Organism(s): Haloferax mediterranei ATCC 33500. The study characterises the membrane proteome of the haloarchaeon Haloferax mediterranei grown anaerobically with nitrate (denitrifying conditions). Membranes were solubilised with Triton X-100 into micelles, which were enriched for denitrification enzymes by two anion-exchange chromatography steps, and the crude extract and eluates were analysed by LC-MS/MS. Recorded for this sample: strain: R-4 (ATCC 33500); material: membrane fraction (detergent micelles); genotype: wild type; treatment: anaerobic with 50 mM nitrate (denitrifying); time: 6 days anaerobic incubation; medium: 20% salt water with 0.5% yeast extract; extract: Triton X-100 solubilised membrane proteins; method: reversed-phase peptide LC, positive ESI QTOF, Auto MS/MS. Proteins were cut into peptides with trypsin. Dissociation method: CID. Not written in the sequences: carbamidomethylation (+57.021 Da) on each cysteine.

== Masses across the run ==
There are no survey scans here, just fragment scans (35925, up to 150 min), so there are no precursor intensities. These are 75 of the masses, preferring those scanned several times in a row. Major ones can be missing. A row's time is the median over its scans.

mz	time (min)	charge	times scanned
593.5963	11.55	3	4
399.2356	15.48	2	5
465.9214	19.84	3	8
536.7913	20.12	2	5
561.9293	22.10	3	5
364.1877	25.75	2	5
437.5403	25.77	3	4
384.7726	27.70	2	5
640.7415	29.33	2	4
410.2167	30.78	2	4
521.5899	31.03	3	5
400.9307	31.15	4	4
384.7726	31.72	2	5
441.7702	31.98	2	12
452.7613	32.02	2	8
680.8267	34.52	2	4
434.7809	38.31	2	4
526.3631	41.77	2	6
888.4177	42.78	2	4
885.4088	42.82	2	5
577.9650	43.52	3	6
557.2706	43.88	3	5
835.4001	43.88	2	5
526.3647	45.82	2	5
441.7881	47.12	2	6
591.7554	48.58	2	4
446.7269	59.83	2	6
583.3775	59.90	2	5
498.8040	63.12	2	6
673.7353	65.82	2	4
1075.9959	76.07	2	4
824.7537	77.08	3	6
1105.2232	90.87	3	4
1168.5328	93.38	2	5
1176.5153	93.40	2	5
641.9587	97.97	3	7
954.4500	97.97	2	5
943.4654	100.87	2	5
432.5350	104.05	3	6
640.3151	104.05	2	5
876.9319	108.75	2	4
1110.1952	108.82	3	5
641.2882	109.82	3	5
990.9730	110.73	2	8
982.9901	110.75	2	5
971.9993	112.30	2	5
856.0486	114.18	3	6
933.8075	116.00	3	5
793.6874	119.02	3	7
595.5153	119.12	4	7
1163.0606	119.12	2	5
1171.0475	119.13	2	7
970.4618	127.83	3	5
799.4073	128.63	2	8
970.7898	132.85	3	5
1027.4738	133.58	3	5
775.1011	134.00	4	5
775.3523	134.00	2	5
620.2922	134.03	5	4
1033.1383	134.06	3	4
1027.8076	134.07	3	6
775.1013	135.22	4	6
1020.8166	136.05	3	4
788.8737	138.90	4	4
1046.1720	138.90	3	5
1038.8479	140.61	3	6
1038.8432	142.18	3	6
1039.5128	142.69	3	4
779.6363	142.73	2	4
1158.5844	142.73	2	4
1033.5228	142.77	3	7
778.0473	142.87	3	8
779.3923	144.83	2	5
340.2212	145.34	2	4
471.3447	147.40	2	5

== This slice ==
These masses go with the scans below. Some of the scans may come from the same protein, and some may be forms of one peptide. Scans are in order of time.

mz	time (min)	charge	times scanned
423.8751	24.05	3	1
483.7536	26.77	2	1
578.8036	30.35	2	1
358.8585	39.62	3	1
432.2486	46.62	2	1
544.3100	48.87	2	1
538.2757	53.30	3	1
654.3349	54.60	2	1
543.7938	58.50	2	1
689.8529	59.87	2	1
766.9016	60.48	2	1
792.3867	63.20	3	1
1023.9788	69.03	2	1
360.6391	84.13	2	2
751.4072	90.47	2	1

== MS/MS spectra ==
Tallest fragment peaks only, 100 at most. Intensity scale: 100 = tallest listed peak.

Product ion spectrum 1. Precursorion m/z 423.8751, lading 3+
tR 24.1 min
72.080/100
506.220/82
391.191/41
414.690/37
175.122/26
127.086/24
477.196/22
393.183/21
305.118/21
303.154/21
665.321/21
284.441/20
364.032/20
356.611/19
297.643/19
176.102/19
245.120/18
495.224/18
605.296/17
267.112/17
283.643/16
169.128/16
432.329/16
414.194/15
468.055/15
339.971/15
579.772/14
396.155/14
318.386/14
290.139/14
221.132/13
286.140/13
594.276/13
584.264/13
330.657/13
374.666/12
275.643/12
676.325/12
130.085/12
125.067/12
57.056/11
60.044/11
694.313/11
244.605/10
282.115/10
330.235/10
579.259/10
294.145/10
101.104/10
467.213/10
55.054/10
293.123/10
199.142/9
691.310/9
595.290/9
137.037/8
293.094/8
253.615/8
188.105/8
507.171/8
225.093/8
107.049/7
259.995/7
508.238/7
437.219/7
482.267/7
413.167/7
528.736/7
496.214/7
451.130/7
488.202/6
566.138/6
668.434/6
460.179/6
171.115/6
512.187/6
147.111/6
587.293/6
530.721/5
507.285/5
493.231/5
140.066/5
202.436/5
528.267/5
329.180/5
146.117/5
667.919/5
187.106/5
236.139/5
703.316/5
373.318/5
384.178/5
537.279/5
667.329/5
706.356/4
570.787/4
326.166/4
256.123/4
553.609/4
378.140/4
Assigned peaks: [(175.122, "y1"), (391.191, "y3"), (506.220, "y4"), (253.615, "y4++"), (605.296, "y5"), (303.154, "y5++"), (676.325, "y6"), (570.787, "y10++"), (267.112, "b2"), (396.155, "b3"), (495.224, "b4"), (297.643, "b5++"), (665.321, "b6"), (488.202, "y4-H2O"), (244.605, "y4-H2O++"), (294.145, "y5-H2O++"), (378.140, "b3-H2O"), (286.140, "internal AVD"), (72.080, "imm. V")]
First choice: EHEVVAVDTDR
Probability correct: 99%
Close rivals: none close
Protein: NADH oxidase (noxA1, I3RAZ3)

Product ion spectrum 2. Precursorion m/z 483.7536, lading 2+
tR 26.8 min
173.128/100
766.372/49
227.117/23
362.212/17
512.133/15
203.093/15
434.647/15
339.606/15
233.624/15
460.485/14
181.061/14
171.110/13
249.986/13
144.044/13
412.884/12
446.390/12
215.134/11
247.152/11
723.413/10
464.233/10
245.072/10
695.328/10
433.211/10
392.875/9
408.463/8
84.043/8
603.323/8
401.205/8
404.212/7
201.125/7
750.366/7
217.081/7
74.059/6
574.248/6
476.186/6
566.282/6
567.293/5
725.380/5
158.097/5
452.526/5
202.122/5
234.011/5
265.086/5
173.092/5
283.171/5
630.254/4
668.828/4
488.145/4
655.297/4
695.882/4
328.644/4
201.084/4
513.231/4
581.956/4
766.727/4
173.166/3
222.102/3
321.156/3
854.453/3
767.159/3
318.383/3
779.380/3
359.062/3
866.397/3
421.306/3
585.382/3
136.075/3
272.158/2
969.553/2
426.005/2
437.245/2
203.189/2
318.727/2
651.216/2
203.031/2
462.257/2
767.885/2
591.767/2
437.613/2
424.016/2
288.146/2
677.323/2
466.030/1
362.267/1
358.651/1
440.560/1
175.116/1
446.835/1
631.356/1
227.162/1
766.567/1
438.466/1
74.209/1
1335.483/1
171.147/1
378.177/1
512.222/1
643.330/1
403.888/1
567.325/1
Assigned peaks: [(175.116, "y1"), (437.245, "y3"), (566.282, "y4"), (695.328, "y5"), (766.372, "y6"), (201.125, "b2"), (272.158, "b3"), (401.205, "b4"), (321.156, "y2-NH3"), (677.323, "y5-H2O"), (512.222, "b5-H2O"), (74.059, "a1"), (173.128, "a2"), (84.043, "imm. E-H2O"), (136.075, "imm. Y")]
First choice: TVAEEVYR
Probability correct: 90%
Close rivals: none close
Protein: Menaquinone biosynthesis methyltransferase UbiE (ubiE, I3R8H9)

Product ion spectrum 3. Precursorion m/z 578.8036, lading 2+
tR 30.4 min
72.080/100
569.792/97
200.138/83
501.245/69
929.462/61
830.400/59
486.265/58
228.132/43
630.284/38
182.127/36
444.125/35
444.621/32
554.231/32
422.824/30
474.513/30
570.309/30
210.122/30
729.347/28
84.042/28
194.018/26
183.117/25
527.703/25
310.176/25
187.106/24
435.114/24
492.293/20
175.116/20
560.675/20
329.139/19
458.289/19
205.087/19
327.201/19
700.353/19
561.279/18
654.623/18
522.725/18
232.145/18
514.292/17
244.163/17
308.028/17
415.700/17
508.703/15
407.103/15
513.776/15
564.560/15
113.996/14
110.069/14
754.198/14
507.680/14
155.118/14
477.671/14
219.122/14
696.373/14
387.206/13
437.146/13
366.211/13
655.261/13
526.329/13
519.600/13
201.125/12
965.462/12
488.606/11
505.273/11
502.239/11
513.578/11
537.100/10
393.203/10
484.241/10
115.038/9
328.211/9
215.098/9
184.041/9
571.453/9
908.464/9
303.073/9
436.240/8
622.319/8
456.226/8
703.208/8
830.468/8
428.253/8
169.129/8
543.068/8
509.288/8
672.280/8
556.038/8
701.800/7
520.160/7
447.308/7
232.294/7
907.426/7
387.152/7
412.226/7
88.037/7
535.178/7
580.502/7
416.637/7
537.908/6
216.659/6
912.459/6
Assigned peaks: [(175.116, "y1"), (232.145, "y2"), (501.245, "y5"), (630.284, "y6"), (729.347, "y7"), (830.400, "y8"), (415.700, "y8++"), (929.462, "y9"), (228.132, "b2"), (327.201, "b3"), (428.253, "b4"), (912.459, "y9-NH3"), (456.226, "y9-H2O++"), (210.122, "b2-H2O"), (310.176, "b3-NH3"), (965.462, "b10-NH3"), (200.138, "a2"), (569.792, "precursor-H2O++"), (72.080, "imm. V")]
First choice: QVVTVEGPDGR
Probability correct: 99%
Close rivals: none close
Protein: NADH oxidase (noxA1, I3RAZ3)

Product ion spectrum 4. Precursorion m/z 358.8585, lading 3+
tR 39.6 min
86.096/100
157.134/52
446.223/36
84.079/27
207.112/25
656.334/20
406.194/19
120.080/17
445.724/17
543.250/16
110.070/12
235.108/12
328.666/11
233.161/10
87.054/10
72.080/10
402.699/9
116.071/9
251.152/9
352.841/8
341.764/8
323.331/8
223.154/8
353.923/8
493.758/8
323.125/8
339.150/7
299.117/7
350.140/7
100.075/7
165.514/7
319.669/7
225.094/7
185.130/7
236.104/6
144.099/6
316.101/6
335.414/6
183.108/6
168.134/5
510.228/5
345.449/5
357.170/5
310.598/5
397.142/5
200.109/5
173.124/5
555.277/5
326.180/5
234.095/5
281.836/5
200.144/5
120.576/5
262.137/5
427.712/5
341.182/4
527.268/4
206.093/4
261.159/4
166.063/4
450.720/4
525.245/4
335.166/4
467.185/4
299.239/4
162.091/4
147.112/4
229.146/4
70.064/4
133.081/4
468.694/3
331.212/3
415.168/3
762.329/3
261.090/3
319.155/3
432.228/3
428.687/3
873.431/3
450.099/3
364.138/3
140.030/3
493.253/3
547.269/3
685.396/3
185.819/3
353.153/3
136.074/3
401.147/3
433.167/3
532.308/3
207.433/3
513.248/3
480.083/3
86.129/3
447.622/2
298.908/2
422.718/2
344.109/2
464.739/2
Assigned peaks: [(147.112, "y1"), (262.137, "y2"), (406.194, "y4"), (543.250, "y5"), (656.334, "y6"), (328.666, "y6++"), (445.724, "y8++"), (185.130, "b2"), (532.308, "b5"), (525.245, "y5-H2O"), (319.669, "y6-H2O++"), (493.253, "y9-H2O++"), (493.758, "y9-NH3++"), (326.180, "b6-H2O++"), (157.134, "a2"), (397.142, "internal HSGD"), (86.096, "imm. L/I"), (110.070, "imm. H"), (120.080, "imm. F")]
First choice: AISFLHSGDK
Probability correct: 98%
Close rivals: none close
Protein: Hydrolase (mhpC, I3R833)

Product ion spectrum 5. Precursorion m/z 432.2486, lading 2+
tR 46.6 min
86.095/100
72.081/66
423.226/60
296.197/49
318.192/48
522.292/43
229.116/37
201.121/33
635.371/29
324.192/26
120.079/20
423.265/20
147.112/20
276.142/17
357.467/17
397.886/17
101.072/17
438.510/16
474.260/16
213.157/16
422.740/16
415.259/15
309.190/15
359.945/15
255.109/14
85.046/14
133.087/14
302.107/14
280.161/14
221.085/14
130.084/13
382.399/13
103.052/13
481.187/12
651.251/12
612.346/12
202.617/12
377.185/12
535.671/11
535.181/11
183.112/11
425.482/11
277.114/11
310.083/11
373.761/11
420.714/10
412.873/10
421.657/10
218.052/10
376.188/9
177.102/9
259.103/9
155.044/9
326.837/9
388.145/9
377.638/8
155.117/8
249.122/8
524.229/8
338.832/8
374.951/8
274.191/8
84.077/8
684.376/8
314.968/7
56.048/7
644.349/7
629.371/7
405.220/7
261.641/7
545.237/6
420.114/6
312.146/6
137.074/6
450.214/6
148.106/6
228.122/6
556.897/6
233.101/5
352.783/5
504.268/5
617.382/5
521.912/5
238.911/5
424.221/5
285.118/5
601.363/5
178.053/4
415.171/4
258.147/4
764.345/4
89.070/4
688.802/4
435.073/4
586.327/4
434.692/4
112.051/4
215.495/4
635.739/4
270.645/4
Assigned peaks: -
First choice: no reliable match

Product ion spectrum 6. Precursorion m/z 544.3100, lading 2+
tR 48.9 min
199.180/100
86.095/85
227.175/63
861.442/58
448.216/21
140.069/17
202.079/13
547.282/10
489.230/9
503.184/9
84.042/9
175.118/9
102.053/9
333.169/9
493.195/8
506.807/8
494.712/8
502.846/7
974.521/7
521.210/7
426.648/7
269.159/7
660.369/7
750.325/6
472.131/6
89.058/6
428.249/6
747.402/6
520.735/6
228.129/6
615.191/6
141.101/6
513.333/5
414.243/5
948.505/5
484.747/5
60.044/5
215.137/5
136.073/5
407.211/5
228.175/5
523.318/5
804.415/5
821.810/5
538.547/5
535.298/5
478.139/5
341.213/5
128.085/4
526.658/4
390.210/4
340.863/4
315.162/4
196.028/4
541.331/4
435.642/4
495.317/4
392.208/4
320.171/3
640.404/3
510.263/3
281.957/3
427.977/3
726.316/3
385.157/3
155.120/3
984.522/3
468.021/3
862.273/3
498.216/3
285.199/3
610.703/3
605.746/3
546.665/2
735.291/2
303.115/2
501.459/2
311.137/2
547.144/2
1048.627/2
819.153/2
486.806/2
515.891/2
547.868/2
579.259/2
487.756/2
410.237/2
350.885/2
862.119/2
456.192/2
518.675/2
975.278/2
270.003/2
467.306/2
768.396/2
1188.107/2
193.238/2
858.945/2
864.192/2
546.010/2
Assigned peaks: [(175.118, "y1"), (448.216, "y4"), (547.282, "y5"), (660.369, "y6"), (747.402, "y7"), (804.415, "y8"), (861.442, "y9"), (974.521, "y10"), (227.175, "b2"), (341.213, "b4"), (428.249, "b5"), (541.331, "b6"), (640.404, "b7"), (410.237, "b5-H2O"), (523.318, "b6-H2O"), (199.180, "a2"), (535.298, "precursor-H2O++"), (60.044, "imm. S"), (86.095, "imm. L/I")]
First choice: LLGGSIVGTDR
Probability correct: 99%
Close rivals: none close
Protein: NADH oxidase (noxA1, I3RAZ3)

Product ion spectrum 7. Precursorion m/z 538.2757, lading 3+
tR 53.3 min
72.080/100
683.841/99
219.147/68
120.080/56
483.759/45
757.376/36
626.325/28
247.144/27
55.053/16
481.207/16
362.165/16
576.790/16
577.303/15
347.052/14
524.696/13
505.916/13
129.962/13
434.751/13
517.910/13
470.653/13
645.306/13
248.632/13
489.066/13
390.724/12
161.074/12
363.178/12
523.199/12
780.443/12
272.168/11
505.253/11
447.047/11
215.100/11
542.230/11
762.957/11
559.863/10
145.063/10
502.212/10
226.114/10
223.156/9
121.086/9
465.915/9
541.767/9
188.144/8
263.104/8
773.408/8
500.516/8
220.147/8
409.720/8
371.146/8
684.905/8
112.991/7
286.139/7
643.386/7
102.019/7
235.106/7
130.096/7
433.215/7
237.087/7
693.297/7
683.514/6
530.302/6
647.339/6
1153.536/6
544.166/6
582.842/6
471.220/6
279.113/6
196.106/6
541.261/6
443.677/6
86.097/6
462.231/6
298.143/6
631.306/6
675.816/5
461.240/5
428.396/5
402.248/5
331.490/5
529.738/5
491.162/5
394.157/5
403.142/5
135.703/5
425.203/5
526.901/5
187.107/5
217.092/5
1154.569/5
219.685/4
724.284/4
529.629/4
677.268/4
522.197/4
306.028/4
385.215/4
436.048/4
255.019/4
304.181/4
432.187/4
Assigned peaks: [(402.248, "y3"), (530.302, "y4"), (643.386, "y5"), (780.443, "y6"), (390.724, "y6++"), (483.759, "y8++"), (576.790, "y10++"), (626.325, "y11++"), (683.841, "y12++"), (757.376, "y13++"), (505.253, "y13+++"), (247.144, "b2"), (362.165, "b3"), (461.240, "b4"), (385.215, "y3-NH3"), (219.147, "a2"), (187.107, "internal DV-CO"), (215.100, "internal DV"), (235.106, "internal FD-CO"), (263.104, "internal FD"), (286.139, "internal DVA"), (72.080, "imm. V"), (86.097, "imm. L/I"), (120.080, "imm. F")]
First choice: VFDVADGEHIQNIR
Probability correct: 99%
Close rivals: none close
Protein: Sulfatase (HFX_1588, I3R4Y4)

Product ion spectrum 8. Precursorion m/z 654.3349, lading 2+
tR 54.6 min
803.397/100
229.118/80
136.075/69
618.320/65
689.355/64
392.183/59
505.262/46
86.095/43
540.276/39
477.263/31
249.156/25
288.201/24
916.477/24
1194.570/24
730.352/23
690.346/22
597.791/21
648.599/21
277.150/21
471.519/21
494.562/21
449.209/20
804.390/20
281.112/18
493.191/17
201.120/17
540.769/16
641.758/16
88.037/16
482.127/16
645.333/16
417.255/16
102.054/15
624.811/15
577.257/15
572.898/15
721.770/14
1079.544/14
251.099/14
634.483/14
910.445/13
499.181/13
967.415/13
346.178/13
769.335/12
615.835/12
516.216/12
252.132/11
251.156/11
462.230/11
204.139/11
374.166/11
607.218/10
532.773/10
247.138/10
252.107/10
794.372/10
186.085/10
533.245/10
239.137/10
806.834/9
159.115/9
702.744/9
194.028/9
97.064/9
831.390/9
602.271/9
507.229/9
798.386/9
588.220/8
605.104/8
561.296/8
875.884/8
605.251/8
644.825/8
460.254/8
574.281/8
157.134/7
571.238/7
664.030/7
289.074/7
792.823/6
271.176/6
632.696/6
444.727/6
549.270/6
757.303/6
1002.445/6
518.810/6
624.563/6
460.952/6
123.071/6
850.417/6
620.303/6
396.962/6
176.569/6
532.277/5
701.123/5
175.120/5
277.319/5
Assigned peaks: [(175.120, "y1"), (288.201, "y2"), (460.254, "y4"), (561.296, "y5"), (618.320, "y6"), (689.355, "y7"), (803.397, "y8"), (916.477, "y9"), (1079.544, "y10"), (540.276, "y10++"), (1194.570, "y11"), (597.791, "y11++"), (229.118, "b2"), (392.183, "b3"), (505.262, "b4"), (690.346, "b6"), (271.176, "y2-NH3"), (374.166, "b3-H2O"), (602.271, "b5-NH3"), (730.352, "b7-NH3"), (831.390, "b8-NH3"), (1002.445, "b10-H2O"), (201.120, "a2"), (645.333, "precursor-H2O++"), (186.085, "internal NA"), (462.230, "internal YLNA"), (86.095, "imm. L/I"), (136.075, "imm. Y")]
First choice: IDYLNAGTGDLR
Probability correct: 99%
Close rivals: none close
Protein: Thioesterase (HFX_6373, I3RB83)

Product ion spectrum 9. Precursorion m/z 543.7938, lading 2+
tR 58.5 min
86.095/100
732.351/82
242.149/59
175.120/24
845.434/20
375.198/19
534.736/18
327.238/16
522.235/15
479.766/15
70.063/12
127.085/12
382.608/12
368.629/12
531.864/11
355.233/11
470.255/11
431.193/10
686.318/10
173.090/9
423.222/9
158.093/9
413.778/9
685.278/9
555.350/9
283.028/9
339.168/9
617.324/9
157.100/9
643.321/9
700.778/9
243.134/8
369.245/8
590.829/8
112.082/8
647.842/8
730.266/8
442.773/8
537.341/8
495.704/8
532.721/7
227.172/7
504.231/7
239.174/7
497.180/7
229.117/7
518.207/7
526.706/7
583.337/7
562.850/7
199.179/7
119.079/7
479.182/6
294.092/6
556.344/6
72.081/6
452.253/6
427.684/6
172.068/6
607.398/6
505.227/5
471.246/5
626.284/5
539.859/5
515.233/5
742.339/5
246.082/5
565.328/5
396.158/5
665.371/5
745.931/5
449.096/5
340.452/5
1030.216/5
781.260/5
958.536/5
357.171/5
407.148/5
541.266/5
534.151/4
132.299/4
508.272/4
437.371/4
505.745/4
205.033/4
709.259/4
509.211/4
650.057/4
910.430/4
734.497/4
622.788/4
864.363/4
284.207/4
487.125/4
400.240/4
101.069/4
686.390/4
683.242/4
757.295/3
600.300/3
Assigned peaks: [(175.120, "y1"), (375.198, "y3"), (504.231, "y4"), (617.324, "y5"), (732.351, "y6"), (845.434, "y7"), (423.222, "y7++"), (479.766, "y8++"), (508.272, "y9++"), (242.149, "b3"), (355.233, "b4"), (470.255, "b5"), (583.337, "b6"), (158.093, "y1-NH3"), (600.300, "y5-NH3"), (471.246, "y8-NH3++"), (452.253, "b5-H2O"), (565.328, "b6-H2O"), (101.069, "a2"), (327.238, "a4"), (555.350, "a6"), (229.117, "internal ID"), (243.134, "internal LE"), (86.095, "imm. L/I")]
First choice: AGLIDLEEAR
Probability correct: 99%
Close rivals: none close
Protein: NADH oxidase (noxA1, I3RAZ3)

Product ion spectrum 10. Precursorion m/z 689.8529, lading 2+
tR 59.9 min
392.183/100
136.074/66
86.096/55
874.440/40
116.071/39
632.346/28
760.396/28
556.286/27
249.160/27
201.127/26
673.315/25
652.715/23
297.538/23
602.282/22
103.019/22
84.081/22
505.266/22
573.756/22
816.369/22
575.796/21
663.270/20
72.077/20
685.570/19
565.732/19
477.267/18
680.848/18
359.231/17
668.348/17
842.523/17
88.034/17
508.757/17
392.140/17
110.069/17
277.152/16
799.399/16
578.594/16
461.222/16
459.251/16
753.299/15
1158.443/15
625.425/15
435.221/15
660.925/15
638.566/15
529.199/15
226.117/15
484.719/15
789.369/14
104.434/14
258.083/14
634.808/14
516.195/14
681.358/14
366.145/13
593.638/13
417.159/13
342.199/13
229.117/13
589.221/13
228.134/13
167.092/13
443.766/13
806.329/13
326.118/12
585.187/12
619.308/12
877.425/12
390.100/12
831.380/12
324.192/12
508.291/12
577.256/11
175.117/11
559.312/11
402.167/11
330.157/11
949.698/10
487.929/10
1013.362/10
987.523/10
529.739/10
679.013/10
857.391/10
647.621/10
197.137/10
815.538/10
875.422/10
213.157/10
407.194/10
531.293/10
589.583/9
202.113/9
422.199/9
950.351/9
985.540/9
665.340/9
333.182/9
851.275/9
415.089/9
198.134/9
Against scan 8, the neutral mass is about 71.04 Da heavier. The peaks in common include scan 8's b2, b3 and b4. Moved by the same mass, divided by the ion's charge: that scan's y4 to 531.293 (y5 here), y7 to 760.396 (y8 here), y8 to 874.440 (y9 here), y9 to 987.523 (y10 here), y10++ to 575.796 (y11++ here).
Assigned peaks: [(531.293, "y5"), (760.396, "y8"), (874.440, "y9"), (987.523, "y10"), (575.796, "y11++"), (229.117, "b2"), (392.183, "b3"), (505.266, "b4"), (619.308, "b5"), (602.282, "b5-NH3"), (673.315, "b6-NH3"), (831.380, "b8-NH3"), (680.848, "precursor-H2O++"), (86.096, "imm. L/I"), (136.074, "imm. Y")]
First choice: IDYLNAGTGDLRA
Probability correct: 99%
Close rivals: none close
Protein: Thioesterase (HFX_6373, I3RB83)

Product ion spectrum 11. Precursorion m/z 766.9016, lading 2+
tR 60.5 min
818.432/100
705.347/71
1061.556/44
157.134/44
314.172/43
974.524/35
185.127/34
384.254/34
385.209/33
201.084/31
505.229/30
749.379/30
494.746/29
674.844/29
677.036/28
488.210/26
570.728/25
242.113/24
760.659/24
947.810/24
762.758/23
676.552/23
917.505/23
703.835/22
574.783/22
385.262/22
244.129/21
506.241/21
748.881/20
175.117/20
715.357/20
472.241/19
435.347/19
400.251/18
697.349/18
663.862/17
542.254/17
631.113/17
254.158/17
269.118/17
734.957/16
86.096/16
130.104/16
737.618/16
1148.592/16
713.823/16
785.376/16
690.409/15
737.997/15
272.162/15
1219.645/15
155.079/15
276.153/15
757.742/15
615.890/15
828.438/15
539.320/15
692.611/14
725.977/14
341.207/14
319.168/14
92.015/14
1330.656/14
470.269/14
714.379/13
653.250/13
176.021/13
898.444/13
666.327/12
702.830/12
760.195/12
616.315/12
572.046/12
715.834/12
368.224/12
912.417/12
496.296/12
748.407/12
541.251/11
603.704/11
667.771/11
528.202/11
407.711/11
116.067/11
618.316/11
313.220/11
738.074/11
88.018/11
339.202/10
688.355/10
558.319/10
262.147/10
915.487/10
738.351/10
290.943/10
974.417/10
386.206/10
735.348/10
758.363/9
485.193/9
Assigned peaks: [(175.117, "y1"), (262.147, "y2"), (319.168, "y3"), (505.229, "y5"), (618.316, "y6"), (705.347, "y7"), (818.432, "y8"), (917.505, "y9"), (974.524, "y10"), (1061.556, "y11"), (1148.592, "y12"), (1219.645, "y13"), (674.844, "y14++"), (185.127, "b2"), (314.172, "b3"), (385.209, "b4"), (472.241, "b5"), (715.357, "b8"), (828.438, "b9"), (915.487, "b10"), (488.210, "y5-NH3"), (1330.656, "y14-H2O"), (666.327, "y14-NH3++"), (697.349, "b8-H2O"), (157.134, "a2"), (244.129, "internal SGV"), (86.096, "imm. L/I")]
First choice: LAEASSGVLSLADGSR
Probability correct: 99%
Close rivals: none close
Protein: Flavin-nucleotide-binding protein (HFX_0936, I3R345)

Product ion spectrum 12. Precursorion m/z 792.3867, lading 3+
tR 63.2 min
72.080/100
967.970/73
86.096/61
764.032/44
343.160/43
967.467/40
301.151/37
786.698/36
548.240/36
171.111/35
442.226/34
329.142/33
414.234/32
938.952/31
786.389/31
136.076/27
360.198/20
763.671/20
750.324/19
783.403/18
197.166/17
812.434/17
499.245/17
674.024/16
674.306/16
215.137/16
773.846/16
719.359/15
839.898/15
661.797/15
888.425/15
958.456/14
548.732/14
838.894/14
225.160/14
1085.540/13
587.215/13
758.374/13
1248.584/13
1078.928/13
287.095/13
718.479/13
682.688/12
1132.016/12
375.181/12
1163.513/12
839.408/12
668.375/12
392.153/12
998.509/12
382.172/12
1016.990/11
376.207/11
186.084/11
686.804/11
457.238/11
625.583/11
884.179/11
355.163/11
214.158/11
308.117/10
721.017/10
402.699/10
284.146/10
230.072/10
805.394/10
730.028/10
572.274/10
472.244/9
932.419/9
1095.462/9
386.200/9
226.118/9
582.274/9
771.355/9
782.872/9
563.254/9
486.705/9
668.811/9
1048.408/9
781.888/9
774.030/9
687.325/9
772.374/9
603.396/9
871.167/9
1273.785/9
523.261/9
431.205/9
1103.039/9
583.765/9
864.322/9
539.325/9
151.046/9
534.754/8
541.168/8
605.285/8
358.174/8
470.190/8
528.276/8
Assigned peaks: [(668.375, "y6"), (812.434, "y8"), (998.509, "y10"), (1085.540, "y11"), (1248.584, "y12"), (838.894, "y16++"), (888.425, "y17++"), (938.952, "y18++"), (967.467, "y19++"), (1016.990, "y20++"), (1103.039, "y22++"), (171.111, "b2"), (343.160, "b4"), (442.226, "b5"), (499.245, "b6"), (534.754, "y11-NH3++"), (772.374, "y15-H2O++"), (958.456, "y19-H2O++"), (414.234, "a5"), (786.389, "precursor-H2O+++"), (786.698, "precursor-NH3+++"), (329.142, "internal GGDV"), (72.080, "imm. V"), (86.096, "imm. L/I"), (136.076, "imm. Y"), (967.970, "y19++ iso1")]
First choice: LGGDVGTVDVDVYSADGSHIATAR
Probability correct: 90%
Close rivals: none close
Protein: Thioesterase (HFX_6373, I3RB83)

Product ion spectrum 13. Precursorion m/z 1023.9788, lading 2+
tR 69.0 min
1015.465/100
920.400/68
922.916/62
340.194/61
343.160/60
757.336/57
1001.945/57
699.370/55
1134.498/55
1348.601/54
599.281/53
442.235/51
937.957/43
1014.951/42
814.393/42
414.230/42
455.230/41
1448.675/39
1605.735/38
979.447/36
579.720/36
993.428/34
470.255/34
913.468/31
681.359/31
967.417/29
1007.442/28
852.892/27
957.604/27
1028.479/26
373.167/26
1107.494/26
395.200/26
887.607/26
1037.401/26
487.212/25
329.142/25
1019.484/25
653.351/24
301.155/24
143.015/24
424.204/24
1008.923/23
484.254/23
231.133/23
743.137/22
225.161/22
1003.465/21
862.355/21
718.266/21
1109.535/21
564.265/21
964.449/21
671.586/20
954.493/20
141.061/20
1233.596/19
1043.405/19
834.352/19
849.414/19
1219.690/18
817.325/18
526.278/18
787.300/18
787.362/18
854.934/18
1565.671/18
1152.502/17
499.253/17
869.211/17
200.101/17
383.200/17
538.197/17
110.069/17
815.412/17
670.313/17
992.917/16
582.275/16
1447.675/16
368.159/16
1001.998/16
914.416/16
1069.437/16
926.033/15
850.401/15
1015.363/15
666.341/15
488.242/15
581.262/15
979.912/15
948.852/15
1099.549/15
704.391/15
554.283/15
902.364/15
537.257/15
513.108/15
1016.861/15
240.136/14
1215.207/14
Relative to scan 12, this peptide measures about 328.20 Da lighter. Recurring here: scan 12's b4, b5 and b6. Shifted by that mass, divided by the ion's charge: that scan's y10 to 670.313 (y7 here), y11 to 757.336 (y8 here), y12 to 920.400 (y9 here), y20++ to 852.892 (y17++ here).
Assigned peaks: [(340.194, "y3"), (484.254, "y5"), (599.281, "y6"), (670.313, "y7"), (757.336, "y8"), (920.400, "y9"), (1019.484, "y10"), (1134.498, "y11"), (1233.596, "y12"), (1348.601, "y13"), (1447.675, "y14"), (1605.735, "y16"), (852.892, "y17++"), (343.160, "b4"), (442.235, "b5"), (499.253, "b6"), (699.370, "b8"), (814.393, "b9"), (913.468, "b10"), (1028.479, "b11"), (1448.675, "b15"), (922.916, "b19++"), (979.447, "b20++"), (581.262, "y6-H2O"), (681.359, "b8-H2O"), (1109.535, "b12-H2O"), (1015.465, "precursor-NH3++"), (395.200, "internal GSHI"), (110.069, "imm. H")]
First choice: LGGDVGTVDVDVYSADGSHIA
Probability correct: 90%
Close rivals: none close
Protein: Thioesterase (HFX_6373, I3RB83)

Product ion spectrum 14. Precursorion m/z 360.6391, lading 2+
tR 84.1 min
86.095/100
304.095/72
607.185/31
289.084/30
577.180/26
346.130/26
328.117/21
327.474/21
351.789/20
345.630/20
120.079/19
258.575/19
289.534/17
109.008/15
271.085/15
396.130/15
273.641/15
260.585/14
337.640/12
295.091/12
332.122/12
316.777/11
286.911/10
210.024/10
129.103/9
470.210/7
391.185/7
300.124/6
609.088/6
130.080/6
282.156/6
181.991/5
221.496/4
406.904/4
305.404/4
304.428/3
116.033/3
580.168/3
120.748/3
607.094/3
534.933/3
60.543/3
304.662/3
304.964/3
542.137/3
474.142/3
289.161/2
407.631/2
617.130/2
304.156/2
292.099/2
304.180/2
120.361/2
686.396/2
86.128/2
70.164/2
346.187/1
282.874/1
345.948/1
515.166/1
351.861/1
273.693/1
Assigned peaks: -
First choice: not identified

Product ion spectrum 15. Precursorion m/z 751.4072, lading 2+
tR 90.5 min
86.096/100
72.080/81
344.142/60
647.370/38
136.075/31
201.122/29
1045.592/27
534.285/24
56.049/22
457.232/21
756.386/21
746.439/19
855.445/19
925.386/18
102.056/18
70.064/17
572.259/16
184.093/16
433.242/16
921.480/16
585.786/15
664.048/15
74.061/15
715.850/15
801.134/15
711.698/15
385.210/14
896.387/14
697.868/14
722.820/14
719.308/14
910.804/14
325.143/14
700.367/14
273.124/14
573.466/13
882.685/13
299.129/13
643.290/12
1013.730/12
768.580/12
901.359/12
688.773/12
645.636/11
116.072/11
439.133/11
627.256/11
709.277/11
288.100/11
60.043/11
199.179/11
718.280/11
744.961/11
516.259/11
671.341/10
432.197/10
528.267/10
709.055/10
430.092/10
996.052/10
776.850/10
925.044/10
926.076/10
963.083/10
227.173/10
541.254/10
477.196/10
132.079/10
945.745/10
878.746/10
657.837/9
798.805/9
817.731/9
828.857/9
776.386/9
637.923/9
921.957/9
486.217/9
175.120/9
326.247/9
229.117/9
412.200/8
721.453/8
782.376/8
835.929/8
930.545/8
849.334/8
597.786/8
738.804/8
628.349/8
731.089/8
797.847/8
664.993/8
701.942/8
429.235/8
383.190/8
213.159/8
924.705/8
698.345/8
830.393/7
Assigned peaks: [(433.242, "y5"), (534.285, "y6"), (647.370, "y7"), (746.439, "y8"), (930.545, "y10"), (1045.592, "y11"), (229.117, "b2"), (344.142, "b3"), (457.232, "b4"), (572.259, "b5"), (643.290, "b6"), (756.386, "b7"), (855.445, "b8"), (628.349, "y13-H2O++"), (201.122, "a2"), (429.235, "a4"), (72.080, "imm. V"), (74.061, "imm. T"), (86.096, "imm. L/I")]
First choice: DLDLDALVLTGTGAK
Probability correct: 99%
Close rivals: none close
Protein: Hydrolase (mhpC, I3R833)

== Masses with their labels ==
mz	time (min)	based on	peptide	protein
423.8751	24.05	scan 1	EHEVVAVDTDR	noxA1
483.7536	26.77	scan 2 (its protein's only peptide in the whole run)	TVAEEVYR	ubiE (rests on one peptide)
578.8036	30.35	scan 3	QVVTVEGPDGR	noxA1
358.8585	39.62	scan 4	AISFLHSGDK	mhpC
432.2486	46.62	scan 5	unknown	-
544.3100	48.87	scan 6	LLGGSIVGTDR	noxA1
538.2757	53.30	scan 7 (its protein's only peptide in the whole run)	VFDVADGEHIQNIR	Sulfatase (I3R4Y4) (rests on one peptide)
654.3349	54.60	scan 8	IDYLNAGTGDLR	Thioesterase (I3RB83)
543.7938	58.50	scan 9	AGLIDLEEAR	noxA1
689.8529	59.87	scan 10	IDYLNAGTGDLRA	Thioesterase (I3RB83)
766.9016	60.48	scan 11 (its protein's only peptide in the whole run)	LAEASSGVLSLADGSR	Flavin-nucleotide-binding protein (I3R345) (rests on one peptide)
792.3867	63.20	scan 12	LGGDVGTVDVDVYSADGSHIATAR	Thioesterase (I3RB83)
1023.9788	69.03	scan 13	LGGDVGTVDVDVYSADGSHIA	Thioesterase (I3RB83)
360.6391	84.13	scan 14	unknown	-
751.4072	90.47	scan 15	DLDLDALVLTGTGAK	mhpC

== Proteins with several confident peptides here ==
- Scans 1, 3, 6 and 9: 4 peptides of NADH oxidase (noxA1, I3RAZ3). These scans cover residues 79-100, 367-376 and 415-425 of its 475 residues.
- Scans 4 and 15: 2 peptides of Hydrolase (mhpC, I3R833). These scans cover residues 112-126 and 144-153 of its 260 residues.
- Scans 8, 10, 12 and 13: 4 peptides of Thioesterase (HFX_6373, I3RB83). These scans cover residues 79-91 and 98-121 of its 127 residues.